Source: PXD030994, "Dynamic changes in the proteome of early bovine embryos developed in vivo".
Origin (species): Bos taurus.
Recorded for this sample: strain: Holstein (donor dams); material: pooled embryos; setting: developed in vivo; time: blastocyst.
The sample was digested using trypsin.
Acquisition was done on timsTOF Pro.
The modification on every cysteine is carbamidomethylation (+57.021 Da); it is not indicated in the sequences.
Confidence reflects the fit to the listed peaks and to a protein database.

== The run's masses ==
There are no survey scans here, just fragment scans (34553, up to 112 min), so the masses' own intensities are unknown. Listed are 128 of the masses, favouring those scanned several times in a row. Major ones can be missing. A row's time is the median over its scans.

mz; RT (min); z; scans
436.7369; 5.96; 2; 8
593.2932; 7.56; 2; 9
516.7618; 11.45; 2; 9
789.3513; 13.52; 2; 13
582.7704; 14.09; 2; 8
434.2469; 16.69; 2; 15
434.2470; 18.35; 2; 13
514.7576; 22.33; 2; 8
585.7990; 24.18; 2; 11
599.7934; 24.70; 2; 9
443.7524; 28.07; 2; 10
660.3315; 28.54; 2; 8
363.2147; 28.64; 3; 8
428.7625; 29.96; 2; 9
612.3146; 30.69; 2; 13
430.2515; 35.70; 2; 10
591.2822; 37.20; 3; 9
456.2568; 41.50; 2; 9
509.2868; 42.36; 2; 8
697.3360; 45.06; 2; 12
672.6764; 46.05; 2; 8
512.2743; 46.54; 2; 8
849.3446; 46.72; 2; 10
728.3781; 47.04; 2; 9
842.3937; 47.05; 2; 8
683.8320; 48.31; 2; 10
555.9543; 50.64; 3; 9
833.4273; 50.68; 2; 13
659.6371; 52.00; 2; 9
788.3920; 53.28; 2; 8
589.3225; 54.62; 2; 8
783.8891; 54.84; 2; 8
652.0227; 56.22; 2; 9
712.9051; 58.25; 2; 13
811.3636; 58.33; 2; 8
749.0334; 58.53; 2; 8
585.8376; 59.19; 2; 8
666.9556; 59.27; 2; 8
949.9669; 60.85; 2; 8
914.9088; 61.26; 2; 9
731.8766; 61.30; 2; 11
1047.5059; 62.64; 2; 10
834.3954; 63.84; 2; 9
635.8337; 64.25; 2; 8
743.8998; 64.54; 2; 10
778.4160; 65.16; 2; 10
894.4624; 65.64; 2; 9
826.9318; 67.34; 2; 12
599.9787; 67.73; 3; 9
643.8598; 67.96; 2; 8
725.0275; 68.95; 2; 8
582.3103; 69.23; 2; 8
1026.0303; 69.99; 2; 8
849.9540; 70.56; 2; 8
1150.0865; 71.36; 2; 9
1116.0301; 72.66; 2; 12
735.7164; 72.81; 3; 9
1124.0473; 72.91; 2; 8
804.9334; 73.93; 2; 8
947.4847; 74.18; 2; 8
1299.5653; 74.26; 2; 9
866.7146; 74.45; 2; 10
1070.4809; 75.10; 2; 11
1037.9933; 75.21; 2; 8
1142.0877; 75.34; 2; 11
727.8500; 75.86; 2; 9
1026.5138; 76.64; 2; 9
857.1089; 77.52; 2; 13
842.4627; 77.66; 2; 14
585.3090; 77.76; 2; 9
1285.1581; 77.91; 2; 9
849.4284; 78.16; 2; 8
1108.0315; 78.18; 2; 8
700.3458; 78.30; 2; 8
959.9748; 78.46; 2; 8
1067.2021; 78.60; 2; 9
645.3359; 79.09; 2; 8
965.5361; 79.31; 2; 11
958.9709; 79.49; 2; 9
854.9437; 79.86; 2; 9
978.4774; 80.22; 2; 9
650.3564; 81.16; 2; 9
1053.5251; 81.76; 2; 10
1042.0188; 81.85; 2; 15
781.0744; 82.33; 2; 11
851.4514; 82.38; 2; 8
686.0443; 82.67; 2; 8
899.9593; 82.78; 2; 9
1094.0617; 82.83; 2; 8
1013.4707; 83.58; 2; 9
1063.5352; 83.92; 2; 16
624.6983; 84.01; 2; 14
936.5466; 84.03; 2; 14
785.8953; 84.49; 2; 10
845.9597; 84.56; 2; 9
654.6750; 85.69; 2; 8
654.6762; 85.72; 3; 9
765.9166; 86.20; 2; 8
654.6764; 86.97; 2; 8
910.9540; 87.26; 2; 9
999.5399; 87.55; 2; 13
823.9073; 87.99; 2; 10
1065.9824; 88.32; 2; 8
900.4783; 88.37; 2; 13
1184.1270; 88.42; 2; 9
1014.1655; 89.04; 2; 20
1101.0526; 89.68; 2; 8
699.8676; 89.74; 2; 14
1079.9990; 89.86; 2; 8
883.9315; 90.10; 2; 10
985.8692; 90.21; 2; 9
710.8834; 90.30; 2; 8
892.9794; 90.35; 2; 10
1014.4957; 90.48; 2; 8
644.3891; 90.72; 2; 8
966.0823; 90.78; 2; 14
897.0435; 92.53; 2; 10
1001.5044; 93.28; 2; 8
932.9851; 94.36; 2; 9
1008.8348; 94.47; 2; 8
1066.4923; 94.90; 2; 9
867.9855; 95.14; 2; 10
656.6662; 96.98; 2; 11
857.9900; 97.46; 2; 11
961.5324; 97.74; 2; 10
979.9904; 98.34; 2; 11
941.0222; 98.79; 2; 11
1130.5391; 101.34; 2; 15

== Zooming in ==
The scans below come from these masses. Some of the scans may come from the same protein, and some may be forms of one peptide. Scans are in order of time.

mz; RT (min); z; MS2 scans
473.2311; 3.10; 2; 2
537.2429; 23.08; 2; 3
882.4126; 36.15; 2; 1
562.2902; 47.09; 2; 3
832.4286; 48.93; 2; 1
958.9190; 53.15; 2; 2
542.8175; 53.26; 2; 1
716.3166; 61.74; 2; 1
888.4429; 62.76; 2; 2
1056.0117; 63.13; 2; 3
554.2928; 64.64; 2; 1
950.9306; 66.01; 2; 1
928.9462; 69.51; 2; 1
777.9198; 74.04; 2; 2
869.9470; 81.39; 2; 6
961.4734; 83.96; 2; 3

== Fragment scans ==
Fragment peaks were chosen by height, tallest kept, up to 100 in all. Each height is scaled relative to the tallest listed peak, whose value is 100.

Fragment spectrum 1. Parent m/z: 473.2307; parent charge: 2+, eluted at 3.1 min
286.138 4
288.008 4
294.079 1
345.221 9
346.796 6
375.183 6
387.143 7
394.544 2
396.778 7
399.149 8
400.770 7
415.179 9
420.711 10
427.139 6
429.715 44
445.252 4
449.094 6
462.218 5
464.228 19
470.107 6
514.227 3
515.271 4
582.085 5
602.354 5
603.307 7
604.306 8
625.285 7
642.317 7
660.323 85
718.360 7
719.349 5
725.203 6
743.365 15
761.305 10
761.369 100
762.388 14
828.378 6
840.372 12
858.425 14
Sequences that fit:
* SPTGEEAVR 99%
Explained peaks: {"286.14": "b3", "345.22": "y3", "420.71": "y8-H2O++", "429.72": "y8++", "464.23": "prec-H2O++", "603.31": "y5", "642.32": "y6-H2O", "660.32": "y6", "743.37": "y7-H2O", "761.37": "y7", "858.43": "y8"}

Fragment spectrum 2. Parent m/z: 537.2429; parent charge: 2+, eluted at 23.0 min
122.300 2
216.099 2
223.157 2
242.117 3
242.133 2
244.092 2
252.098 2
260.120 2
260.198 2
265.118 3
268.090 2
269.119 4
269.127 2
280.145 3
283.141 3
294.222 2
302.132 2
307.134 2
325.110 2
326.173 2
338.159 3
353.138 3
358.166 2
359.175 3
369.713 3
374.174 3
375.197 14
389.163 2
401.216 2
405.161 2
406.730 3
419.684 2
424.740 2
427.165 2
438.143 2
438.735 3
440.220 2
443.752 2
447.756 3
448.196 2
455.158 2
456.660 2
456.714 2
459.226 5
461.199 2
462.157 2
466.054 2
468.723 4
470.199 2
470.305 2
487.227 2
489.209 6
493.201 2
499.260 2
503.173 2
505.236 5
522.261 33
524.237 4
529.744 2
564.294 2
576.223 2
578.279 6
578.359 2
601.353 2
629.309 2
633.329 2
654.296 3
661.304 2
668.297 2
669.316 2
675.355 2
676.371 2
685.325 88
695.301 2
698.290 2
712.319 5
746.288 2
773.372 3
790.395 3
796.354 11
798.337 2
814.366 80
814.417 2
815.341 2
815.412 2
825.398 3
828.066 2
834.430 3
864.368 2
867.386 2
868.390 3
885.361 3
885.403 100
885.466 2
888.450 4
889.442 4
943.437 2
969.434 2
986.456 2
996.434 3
Sequences that fit:
* STAEYFAER 99%
Explained peaks: {"260.12": "b3", "302.13": "internal-TAE", "358.17": "y3-NH3", "375.20": "y3", "389.16": "b4", "505.24": "y4-NH3", "522.26": "y4", "668.30": "y5-NH3", "685.33": "y5", "796.35": "y6-H2O", "814.37": "y6", "867.39": "y7-H2O", "868.39": "y7-NH3", "885.40": "y7", "969.43": "y8-NH3", "986.46": "y8"}

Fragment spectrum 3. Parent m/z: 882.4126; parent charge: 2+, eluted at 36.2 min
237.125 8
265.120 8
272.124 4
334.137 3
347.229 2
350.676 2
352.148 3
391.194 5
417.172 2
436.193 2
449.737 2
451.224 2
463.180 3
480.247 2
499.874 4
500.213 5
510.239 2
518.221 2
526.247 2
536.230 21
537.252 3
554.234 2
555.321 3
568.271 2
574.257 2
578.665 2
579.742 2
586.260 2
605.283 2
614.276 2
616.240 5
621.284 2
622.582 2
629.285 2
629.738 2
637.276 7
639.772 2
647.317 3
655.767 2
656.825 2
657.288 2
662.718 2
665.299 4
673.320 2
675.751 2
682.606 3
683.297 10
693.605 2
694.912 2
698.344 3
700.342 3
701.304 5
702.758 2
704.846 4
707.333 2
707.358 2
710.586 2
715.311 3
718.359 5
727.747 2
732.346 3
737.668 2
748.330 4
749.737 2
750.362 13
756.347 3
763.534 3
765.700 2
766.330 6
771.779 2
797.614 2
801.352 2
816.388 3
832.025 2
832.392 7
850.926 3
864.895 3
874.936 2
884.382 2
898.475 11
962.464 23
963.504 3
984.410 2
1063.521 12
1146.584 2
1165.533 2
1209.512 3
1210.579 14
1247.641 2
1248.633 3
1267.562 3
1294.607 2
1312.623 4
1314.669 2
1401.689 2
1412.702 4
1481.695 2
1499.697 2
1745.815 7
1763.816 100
Sequences that fit:
* TYSTTFTPM[Oxidation]YHAVTK 99%
Explained peaks: {"237.13": "a2", "265.12": "b2", "334.14": "b3-H2O", "347.23": "y3", "352.15": "b3", "536.23": "b5-H2O", "555.32": "y5", "647.32": "y11-H2O++", "673.32": "a6", "683.30": "b6-H2O", "698.34": "y12-NH3++", "701.30": "b6", "718.36": "y13-CH4SO++", "750.36": "y13++", "898.48": "y8-CH4SO", "962.46": "y8", "1063.52": "y9", "1146.58": "y10-CH4SO", "1209.51": "b10", "1210.58": "y10", "1247.64": "y11-CH4SO", "1294.61": "y11-NH3", "1412.70": "y12", "1481.70": "y13-H2O", "1499.70": "y13", "1763.82": "prec"}

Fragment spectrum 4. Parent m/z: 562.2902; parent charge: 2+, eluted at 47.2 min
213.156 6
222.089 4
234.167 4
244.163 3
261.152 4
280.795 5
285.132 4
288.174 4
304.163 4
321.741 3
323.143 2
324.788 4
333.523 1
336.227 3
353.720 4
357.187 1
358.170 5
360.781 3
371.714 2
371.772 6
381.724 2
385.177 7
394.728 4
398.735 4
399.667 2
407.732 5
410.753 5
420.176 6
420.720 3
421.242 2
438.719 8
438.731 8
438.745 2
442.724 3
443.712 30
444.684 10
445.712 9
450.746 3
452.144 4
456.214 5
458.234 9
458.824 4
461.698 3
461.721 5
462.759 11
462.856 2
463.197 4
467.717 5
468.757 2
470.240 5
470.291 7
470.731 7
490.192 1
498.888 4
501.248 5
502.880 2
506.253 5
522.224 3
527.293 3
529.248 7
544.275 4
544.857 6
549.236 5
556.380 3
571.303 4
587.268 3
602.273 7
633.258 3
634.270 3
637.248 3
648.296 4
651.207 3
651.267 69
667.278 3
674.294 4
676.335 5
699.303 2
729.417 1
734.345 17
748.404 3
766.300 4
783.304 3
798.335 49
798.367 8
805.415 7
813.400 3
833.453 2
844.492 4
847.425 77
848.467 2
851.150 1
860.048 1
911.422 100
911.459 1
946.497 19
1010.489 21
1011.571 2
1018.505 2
Sequences that fit:
* IVLFEM[Oxidation]EAR 99%
Explained peaks: {"213.16": "b2", "357.19": "y3-H2O", "358.17": "y3-NH3", "399.67": "y6++", "456.21": "y7++", "522.22": "y4", "587.27": "y5-CH4SO", "633.26": "y5-H2O", "651.27": "y5", "798.34": "y6", "847.43": "y7-CH4SO", "911.42": "y7", "1010.49": "y8"}

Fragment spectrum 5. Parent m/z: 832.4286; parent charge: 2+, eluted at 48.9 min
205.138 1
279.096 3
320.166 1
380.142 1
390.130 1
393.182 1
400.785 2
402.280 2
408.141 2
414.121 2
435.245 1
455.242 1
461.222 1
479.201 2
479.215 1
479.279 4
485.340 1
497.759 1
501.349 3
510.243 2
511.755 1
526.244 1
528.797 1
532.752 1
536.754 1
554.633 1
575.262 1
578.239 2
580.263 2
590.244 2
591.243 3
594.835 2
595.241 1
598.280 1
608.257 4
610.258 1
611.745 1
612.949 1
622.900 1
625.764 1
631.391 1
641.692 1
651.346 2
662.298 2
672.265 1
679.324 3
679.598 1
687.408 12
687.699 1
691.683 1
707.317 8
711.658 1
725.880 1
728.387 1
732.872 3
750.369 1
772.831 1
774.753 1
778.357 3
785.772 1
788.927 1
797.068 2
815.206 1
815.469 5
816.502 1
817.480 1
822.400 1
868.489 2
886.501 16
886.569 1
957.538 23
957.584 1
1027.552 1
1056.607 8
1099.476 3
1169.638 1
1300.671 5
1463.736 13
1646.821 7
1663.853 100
Sequences that fit:
* SLYDEVAAQGEVVRK 99%
Explained peaks: {"390.13": "internal-YDE-H2O", "402.28": "y3", "408.14": "internal-YDE", "435.25": "y8-NH3++", "479.22": "b4", "479.28": "y9++", "501.35": "y4", "590.24": "b5-H2O", "608.26": "b5", "679.32": "a6", "687.41": "y6", "707.32": "b6", "750.37": "b14-H2O++", "778.36": "b7", "788.93": "y14++", "815.47": "y7", "868.49": "y8-H2O", "886.50": "y8", "957.54": "y9", "1056.61": "y10", "1300.67": "y12", "1463.74": "y13", "1663.85": "prec"}

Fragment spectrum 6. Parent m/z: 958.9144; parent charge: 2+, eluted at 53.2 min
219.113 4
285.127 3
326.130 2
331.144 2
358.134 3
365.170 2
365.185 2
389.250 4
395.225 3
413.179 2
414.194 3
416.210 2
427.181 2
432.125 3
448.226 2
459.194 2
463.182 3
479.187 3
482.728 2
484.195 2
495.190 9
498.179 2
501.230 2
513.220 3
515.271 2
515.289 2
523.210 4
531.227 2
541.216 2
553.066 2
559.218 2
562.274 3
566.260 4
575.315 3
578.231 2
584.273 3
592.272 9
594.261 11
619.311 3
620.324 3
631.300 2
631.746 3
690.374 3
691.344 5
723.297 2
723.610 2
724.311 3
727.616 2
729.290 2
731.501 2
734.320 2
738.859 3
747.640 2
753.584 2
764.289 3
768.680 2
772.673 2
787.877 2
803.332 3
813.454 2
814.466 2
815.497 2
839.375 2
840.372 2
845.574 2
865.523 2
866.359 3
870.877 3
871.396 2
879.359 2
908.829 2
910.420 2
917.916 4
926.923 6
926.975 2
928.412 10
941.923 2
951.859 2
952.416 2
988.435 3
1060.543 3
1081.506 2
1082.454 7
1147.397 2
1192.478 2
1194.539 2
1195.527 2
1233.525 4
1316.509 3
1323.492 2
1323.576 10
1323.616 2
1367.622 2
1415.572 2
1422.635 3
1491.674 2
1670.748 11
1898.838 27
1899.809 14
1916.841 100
Sequences that fit:
* MVTM[Dioxidation]VEIDQM[Oxidation]VIDGCK 30%
* M[Dioxidation]VTMVEIDQM[Oxidation]VIDGCK 5%
* something else 65%
Same sequence; the site is what is uncertain.
Explained peaks (best match): {"479.19": "y4", "495.19": "b4", "566.26": "a5", "592.27": "y5", "594.26": "b5", "691.34": "y6", "723.30": "b6", "926.92": "prec-CH4SO++", "1194.54": "y10", "1323.58": "y11", "1422.64": "y12", "1916.84": "prec"}

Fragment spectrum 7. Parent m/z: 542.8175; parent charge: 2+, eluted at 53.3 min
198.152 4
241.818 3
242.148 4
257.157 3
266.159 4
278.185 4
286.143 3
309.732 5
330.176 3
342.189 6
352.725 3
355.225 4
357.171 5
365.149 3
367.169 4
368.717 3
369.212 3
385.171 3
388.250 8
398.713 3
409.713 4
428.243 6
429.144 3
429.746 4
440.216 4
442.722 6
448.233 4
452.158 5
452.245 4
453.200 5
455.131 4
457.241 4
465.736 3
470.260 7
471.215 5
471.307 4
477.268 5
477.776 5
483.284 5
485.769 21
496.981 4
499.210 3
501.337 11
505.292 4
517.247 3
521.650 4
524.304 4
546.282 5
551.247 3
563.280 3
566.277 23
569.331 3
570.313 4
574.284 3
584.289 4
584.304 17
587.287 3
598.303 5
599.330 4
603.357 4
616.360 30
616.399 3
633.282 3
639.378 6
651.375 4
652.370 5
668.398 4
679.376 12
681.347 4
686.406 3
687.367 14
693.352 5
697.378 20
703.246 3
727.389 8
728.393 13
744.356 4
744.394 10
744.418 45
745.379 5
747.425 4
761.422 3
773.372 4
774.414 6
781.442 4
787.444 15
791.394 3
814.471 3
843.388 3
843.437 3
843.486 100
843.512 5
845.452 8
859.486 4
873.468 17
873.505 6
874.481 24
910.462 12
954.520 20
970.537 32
Sequences that fit:
* IQVQDLLQK 99%
Explained peaks: {"242.15": "b2", "257.16": "y2-H2O", "357.17": "internal-QDL", "388.25": "y3", "452.25": "b4-NH3", "470.26": "internal-QDLL", "471.22": "internal-QVQD", "477.27": "y8-H2O++", "501.34": "y4", "584.30": "b5", "599.33": "y5-NH3", "616.36": "y5", "679.38": "b6-H2O", "697.38": "b6", "727.39": "y6-NH3", "744.42": "y6", "843.49": "y7", "954.52": "y8-NH3"}
Probably mixed in: LPSFELLHK (2+), giving b5 574.28, y5 639.38, b6 687.37, y7 873.47

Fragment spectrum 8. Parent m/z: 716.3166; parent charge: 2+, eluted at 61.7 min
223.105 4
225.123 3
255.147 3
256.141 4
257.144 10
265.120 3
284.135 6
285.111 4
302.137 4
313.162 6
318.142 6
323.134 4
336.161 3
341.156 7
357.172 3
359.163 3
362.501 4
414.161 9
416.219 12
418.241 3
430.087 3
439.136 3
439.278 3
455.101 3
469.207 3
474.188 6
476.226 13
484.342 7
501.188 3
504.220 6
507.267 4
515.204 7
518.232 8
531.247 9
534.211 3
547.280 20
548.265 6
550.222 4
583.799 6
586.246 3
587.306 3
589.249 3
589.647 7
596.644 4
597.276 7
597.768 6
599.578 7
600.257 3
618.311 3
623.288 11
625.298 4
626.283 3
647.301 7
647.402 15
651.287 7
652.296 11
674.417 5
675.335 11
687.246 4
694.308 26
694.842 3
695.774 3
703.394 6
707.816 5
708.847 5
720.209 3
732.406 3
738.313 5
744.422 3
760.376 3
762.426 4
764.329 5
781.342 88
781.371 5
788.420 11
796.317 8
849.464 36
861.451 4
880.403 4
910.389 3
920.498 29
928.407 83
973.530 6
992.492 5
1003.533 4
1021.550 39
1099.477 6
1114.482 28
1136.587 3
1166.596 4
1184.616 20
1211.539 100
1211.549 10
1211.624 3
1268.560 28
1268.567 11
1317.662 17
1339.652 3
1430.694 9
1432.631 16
Sequences that fit:
* YGPWFSYDGSPR 99%
Explained peaks: {"255.15": "y2-NH3", "318.14": "b3", "341.16": "internal-GPW", "416.22": "y4", "476.23": "a4", "504.22": "b4", "518.23": "internal-PWFS", "531.25": "y5", "623.29": "a5", "651.29": "b5", "694.31": "y6", "738.31": "b6", "781.34": "y7", "910.39": "y8-H2O", "928.41": "y8", "1114.48": "y9", "1211.55": "y10", "1268.57": "y11"}

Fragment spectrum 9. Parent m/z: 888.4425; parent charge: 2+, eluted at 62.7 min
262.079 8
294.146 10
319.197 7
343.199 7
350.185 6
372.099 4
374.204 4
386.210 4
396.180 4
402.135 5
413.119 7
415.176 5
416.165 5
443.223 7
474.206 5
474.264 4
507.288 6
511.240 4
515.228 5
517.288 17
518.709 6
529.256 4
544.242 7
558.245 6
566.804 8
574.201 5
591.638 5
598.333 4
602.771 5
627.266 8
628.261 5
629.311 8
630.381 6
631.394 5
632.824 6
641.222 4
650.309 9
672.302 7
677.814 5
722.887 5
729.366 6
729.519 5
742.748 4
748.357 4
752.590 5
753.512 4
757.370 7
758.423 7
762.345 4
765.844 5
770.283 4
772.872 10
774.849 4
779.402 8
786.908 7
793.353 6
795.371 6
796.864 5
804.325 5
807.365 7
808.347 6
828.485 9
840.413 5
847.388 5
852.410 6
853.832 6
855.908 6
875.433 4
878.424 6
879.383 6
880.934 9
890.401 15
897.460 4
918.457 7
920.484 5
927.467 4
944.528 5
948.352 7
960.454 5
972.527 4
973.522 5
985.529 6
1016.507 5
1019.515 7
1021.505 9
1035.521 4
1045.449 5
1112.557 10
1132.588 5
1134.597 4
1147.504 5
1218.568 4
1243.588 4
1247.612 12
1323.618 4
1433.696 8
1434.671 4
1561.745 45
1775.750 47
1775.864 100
Sequences that fit:
* TLQGEDLTCQILEQK 99%
Explained peaks: {"343.20": "b3", "386.21": "y3-H2O", "517.29": "y4", "529.26": "b5", "566.80": "y9++", "627.27": "b6-NH3", "630.38": "y5", "757.37": "b7", "772.87": "y13-NH3++", "840.41": "b8-H2O", "918.46": "y7", "1019.52": "y8", "1132.59": "y9", "1247.61": "y10", "1433.70": "y12", "1561.75": "y13"}

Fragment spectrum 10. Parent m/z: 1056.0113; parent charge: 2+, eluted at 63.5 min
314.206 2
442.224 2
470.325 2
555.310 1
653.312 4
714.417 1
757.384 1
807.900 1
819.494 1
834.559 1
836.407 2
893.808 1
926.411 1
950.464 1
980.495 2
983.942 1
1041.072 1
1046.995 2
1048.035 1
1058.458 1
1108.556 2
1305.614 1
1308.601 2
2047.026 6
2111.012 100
Sequences that fit:
* NVDLLSDM[Oxidation]VQEHDEPILK 90%
Explained peaks: {"442.22": "b4", "470.33": "y4", "555.31": "b5", "714.42": "y6", "757.38": "b7", "926.41": "b16++", "980.50": "y8", "1047.00": "prec-H2O++", "1108.56": "y9", "2111.01": "prec"}

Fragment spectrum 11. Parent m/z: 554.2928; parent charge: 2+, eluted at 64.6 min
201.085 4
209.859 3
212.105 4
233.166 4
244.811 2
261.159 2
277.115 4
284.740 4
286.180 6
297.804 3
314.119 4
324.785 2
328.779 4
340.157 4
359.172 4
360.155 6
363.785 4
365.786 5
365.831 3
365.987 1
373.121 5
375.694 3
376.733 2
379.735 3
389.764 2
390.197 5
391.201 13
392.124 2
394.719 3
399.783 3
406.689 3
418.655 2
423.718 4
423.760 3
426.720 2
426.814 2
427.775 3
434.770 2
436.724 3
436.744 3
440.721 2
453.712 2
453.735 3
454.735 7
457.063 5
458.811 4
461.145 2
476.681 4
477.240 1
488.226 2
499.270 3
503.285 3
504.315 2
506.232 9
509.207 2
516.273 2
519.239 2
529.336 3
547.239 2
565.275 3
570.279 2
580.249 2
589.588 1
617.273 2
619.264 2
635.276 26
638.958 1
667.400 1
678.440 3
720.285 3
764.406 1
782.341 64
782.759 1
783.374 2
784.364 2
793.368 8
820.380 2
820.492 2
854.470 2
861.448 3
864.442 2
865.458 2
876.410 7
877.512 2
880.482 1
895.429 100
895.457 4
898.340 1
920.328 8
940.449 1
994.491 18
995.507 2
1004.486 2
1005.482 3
Relative to scan 4, the neutral mass is about 15.99 Da lighter. Shifted by that mass: that scan's y4 to 506.23, y5 to 635.28, y6 to 782.34, y7 to 895.43, y8 to 994.49.
Sequences that fit:
* IVLFEMEAR 99%
Explained peaks: {"201.09": "internal-EA", "261.16": "internal-LF", "277.12": "internal-FE", "390.20": "internal-LFE", "488.23": "y4-H2O", "506.23": "y4", "635.28": "y5", "782.34": "y6", "895.43": "y7", "994.49": "y8"}

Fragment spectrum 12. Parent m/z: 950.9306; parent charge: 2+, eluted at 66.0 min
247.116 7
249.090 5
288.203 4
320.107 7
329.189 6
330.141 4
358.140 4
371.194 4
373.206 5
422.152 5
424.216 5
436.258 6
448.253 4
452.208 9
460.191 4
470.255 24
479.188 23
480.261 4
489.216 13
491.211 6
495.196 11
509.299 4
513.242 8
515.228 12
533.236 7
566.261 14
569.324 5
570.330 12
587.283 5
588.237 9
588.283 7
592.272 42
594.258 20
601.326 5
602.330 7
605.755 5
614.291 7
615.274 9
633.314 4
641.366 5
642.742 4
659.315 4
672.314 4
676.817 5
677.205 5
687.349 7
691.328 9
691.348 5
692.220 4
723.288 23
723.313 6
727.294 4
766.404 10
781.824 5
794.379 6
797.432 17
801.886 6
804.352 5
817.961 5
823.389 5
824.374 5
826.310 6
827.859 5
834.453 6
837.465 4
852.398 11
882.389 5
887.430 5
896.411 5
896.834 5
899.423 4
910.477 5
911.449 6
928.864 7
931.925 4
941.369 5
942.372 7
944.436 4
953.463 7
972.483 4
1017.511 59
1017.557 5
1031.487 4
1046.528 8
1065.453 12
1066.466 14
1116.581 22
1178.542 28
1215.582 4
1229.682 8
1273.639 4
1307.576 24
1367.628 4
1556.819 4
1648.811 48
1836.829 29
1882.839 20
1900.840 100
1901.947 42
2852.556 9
Sequences that fit:
* M[Oxidation]VTM[Oxidation]VEIDQMVIDGCK 90%
Explained peaks: {"330.14": "b3-H2O", "479.19": "y4", "495.20": "b4", "533.24": "y9++", "566.26": "a5", "592.27": "y5", "594.26": "b5", "691.35": "y6", "723.31": "b6", "827.86": "y14++", "1065.45": "y9", "1178.54": "y10", "1307.58": "y11", "1900.84": "prec"}

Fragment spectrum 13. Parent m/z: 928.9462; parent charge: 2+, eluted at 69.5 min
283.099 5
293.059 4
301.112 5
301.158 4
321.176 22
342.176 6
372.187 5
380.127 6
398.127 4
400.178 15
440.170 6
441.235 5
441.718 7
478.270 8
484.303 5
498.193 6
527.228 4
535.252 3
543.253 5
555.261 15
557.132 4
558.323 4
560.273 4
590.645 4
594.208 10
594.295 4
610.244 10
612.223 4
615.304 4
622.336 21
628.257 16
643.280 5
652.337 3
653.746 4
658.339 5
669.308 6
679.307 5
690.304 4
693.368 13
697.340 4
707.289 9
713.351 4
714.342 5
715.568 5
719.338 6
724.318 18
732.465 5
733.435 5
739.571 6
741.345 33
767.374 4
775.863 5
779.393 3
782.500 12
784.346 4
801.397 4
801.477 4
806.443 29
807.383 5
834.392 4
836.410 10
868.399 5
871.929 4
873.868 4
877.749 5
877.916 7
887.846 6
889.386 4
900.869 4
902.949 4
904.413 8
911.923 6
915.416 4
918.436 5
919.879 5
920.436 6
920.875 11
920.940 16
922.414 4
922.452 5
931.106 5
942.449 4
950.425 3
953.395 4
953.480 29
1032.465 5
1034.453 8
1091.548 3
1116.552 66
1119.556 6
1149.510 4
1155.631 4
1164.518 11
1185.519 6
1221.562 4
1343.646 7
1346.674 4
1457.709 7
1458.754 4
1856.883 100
Sequences that fit:
* NADVNNIYM[Oxidation]LATTVSSK 99%
Explained peaks: {"283.10": "b3-H2O", "301.11": "b3", "321.18": "y3", "342.18": "internal-NNI", "372.19": "a4", "400.18": "b4", "610.24": "b6-H2O", "622.34": "y6", "628.26": "b6", "693.37": "y7", "713.35": "a7", "724.32": "b7-NH3", "741.35": "b7", "806.44": "y8", "836.41": "y15++", "871.93": "y16++", "904.41": "b8", "920.44": "prec-NH3++", "953.48": "y9", "1116.55": "y10", "1164.52": "b10", "1457.71": "y13", "1856.88": "prec"}

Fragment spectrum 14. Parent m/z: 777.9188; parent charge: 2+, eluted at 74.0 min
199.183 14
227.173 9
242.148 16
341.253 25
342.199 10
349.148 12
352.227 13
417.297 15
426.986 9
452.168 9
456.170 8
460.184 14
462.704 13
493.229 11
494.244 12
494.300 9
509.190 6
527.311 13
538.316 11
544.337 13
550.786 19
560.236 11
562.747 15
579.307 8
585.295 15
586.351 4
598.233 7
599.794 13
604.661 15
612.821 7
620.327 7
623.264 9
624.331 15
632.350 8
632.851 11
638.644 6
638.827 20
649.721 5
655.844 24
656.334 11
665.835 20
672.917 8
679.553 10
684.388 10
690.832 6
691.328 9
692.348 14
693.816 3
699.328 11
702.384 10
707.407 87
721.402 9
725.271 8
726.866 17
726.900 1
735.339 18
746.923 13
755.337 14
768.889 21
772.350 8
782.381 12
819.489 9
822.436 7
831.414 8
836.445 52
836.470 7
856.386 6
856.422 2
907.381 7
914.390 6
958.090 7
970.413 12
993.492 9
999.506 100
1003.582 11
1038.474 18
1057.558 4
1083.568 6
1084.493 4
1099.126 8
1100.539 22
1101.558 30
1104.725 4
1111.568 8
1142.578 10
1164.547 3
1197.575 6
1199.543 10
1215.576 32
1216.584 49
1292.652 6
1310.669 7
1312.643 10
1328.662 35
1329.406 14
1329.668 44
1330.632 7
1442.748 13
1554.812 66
Sequences that fit:
* LLLDTYEYQGLVK 99%
Explained peaks: {"199.18": "a2", "227.17": "b2", "341.25": "y3-H2O", "342.20": "internal-LLD", "349.15": "internal-YQG", "456.17": "internal-YEY", "493.23": "internal-LDTY", "527.31": "y5-NH3", "538.32": "b5-H2O", "544.34": "y5", "550.79": "y9++", "656.33": "y11-NH3++", "707.41": "y6", "836.45": "y7", "993.49": "b8-H2O", "999.51": "y8", "1100.54": "y9", "1197.58": "y10-H2O", "1215.58": "y10", "1292.65": "b11-NH3", "1310.67": "y11-H2O", "1328.66": "y11", "1329.67": "y11 iso1"}

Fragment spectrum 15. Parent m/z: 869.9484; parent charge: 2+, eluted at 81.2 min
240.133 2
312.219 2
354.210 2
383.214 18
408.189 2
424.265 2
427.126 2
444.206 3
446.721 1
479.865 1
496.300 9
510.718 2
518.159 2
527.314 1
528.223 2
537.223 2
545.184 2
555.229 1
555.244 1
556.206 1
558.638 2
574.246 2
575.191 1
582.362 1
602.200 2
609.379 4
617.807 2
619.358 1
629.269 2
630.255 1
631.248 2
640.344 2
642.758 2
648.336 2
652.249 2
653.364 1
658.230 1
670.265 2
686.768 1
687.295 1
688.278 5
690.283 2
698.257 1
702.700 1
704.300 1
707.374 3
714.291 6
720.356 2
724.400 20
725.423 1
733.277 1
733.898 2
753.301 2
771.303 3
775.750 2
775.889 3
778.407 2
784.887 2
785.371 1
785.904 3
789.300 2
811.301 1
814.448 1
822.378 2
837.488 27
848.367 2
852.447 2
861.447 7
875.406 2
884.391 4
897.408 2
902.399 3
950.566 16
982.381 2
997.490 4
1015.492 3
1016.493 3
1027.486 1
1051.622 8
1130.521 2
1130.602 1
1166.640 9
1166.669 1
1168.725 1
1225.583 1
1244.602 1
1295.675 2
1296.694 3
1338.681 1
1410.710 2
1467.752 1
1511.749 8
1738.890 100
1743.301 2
Sequences that fit:
* GLGTDEDTIIDIIAHR 99%
Explained peaks: {"383.21": "y3", "444.21": "b5", "496.30": "y4", "555.24": "b6-H2O", "609.38": "y5", "648.34": "y11++", "670.27": "b7-H2O", "688.28": "b7", "707.37": "y6-NH3", "724.40": "y6", "771.30": "b8-H2O", "775.89": "y14-H2O++", "784.89": "y14++", "837.49": "y7", "861.45": "prec-NH3++", "884.39": "b9-H2O", "902.40": "b9", "950.57": "y8", "997.49": "b10-H2O", "1015.49": "b10", "1016.49": "b10 iso1", "1051.62": "y9", "1130.52": "b11", "1166.64": "y10", "1225.58": "b12-H2O", "1295.68": "y11", "1338.68": "b13-H2O", "1410.71": "y12", "1511.75": "y13", "1738.89": "prec"}

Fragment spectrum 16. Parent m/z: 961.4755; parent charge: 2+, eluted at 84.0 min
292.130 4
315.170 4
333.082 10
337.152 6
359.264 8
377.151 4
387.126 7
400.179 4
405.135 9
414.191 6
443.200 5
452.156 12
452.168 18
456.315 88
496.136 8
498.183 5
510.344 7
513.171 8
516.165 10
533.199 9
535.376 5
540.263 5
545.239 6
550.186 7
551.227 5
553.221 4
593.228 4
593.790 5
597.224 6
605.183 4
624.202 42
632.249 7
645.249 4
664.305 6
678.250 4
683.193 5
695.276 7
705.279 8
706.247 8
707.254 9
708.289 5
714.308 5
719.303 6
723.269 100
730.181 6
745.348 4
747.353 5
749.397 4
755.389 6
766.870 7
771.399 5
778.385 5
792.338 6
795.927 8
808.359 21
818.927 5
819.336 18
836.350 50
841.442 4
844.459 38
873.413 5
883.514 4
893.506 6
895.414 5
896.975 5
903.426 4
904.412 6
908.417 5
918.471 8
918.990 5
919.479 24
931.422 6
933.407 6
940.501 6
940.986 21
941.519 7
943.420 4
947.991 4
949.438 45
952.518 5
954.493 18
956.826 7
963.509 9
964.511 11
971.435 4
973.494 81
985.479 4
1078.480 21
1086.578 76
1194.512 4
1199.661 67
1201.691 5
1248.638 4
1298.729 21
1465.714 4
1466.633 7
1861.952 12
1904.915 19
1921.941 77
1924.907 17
Sequences that fit:
* GDCYQVLIEDCIPVLK 90%
Explained peaks: {"333.08": "b3", "359.26": "y3", "452.16": "internal-CYQ", "456.32": "y4", "551.23": "internal-CYQV", "624.20": "b5", "695.28": "a6", "706.25": "b6-NH3", "723.27": "b6", "808.36": "a7", "819.34": "b7-NH3", "836.35": "b7", "844.46": "y7", "931.42": "b8-H2O", "949.44": "b8", "973.49": "y8", "1078.48": "b9", "1086.58": "y9", "1199.66": "y10", "1298.73": "y11", "1466.63": "b12"}

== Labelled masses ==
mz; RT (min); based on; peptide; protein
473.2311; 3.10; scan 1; SPTGEEAVR; CPNE3
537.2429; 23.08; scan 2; STAEYFAER; ANXA6
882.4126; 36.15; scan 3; TYSTTFTPM[Oxidation]YHAVTK; GSR
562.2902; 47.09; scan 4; IVLFEM[Oxidation]EAR; CPNE3
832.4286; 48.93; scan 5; SLYDEVAAQGEVVRK; EPRS1
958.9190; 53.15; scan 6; MVTM[Dioxidation]VEIDQM[Oxidation]VIDGCK (only a guess); SMS, if the peptide is right
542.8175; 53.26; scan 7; IQVQDLLQK; GOLGA4
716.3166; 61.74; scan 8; YGPWFSYDGSPR; PLBD2
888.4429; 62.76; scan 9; TLQGEDLTCQILEQK; GOLGA4
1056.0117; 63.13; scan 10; NVDLLSDM[Oxidation]VQEHDEPILK; NAP1L1
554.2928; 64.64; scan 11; IVLFEMEAR; CPNE3
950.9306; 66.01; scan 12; M[Oxidation]VTM[Oxidation]VEIDQMVIDGCK; SMS
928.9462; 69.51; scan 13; NADVNNIYM[Oxidation]LATTVSSK; PGM2L1
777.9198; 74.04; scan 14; LLLDTYEYQGLVK; CENPV
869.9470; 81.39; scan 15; GLGTDEDTIIDIIAHR; ANXA6
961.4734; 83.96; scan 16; GDCYQVLIEDCIPVLK; SMS

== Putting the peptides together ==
- Scans 1, 4 and 11: 2 peptides of Copine-3 (CPNE3, A5PJY9). These scans cover residues 140-148 and 476-484 of its 533 residues.
- Scans 2 and 15: 2 peptides of Annexin A6 (ANXA6, P79134). These scans cover residues 251-259 and 378-393 of its 673 residues.
- Scans 7 and 9: 2 peptides of Golgin A4 (GOLGA4, A0A3Q1N365). These scans cover residues 909-917 and 1890-1904 of its 2359 residues.
- Scans 12 and 16: 2 peptides of Spermine synthase (SMS, Q3SZA5). These scans cover residues 214-229 and 245-260 of its 365 residues. Scan 6 may belong here too.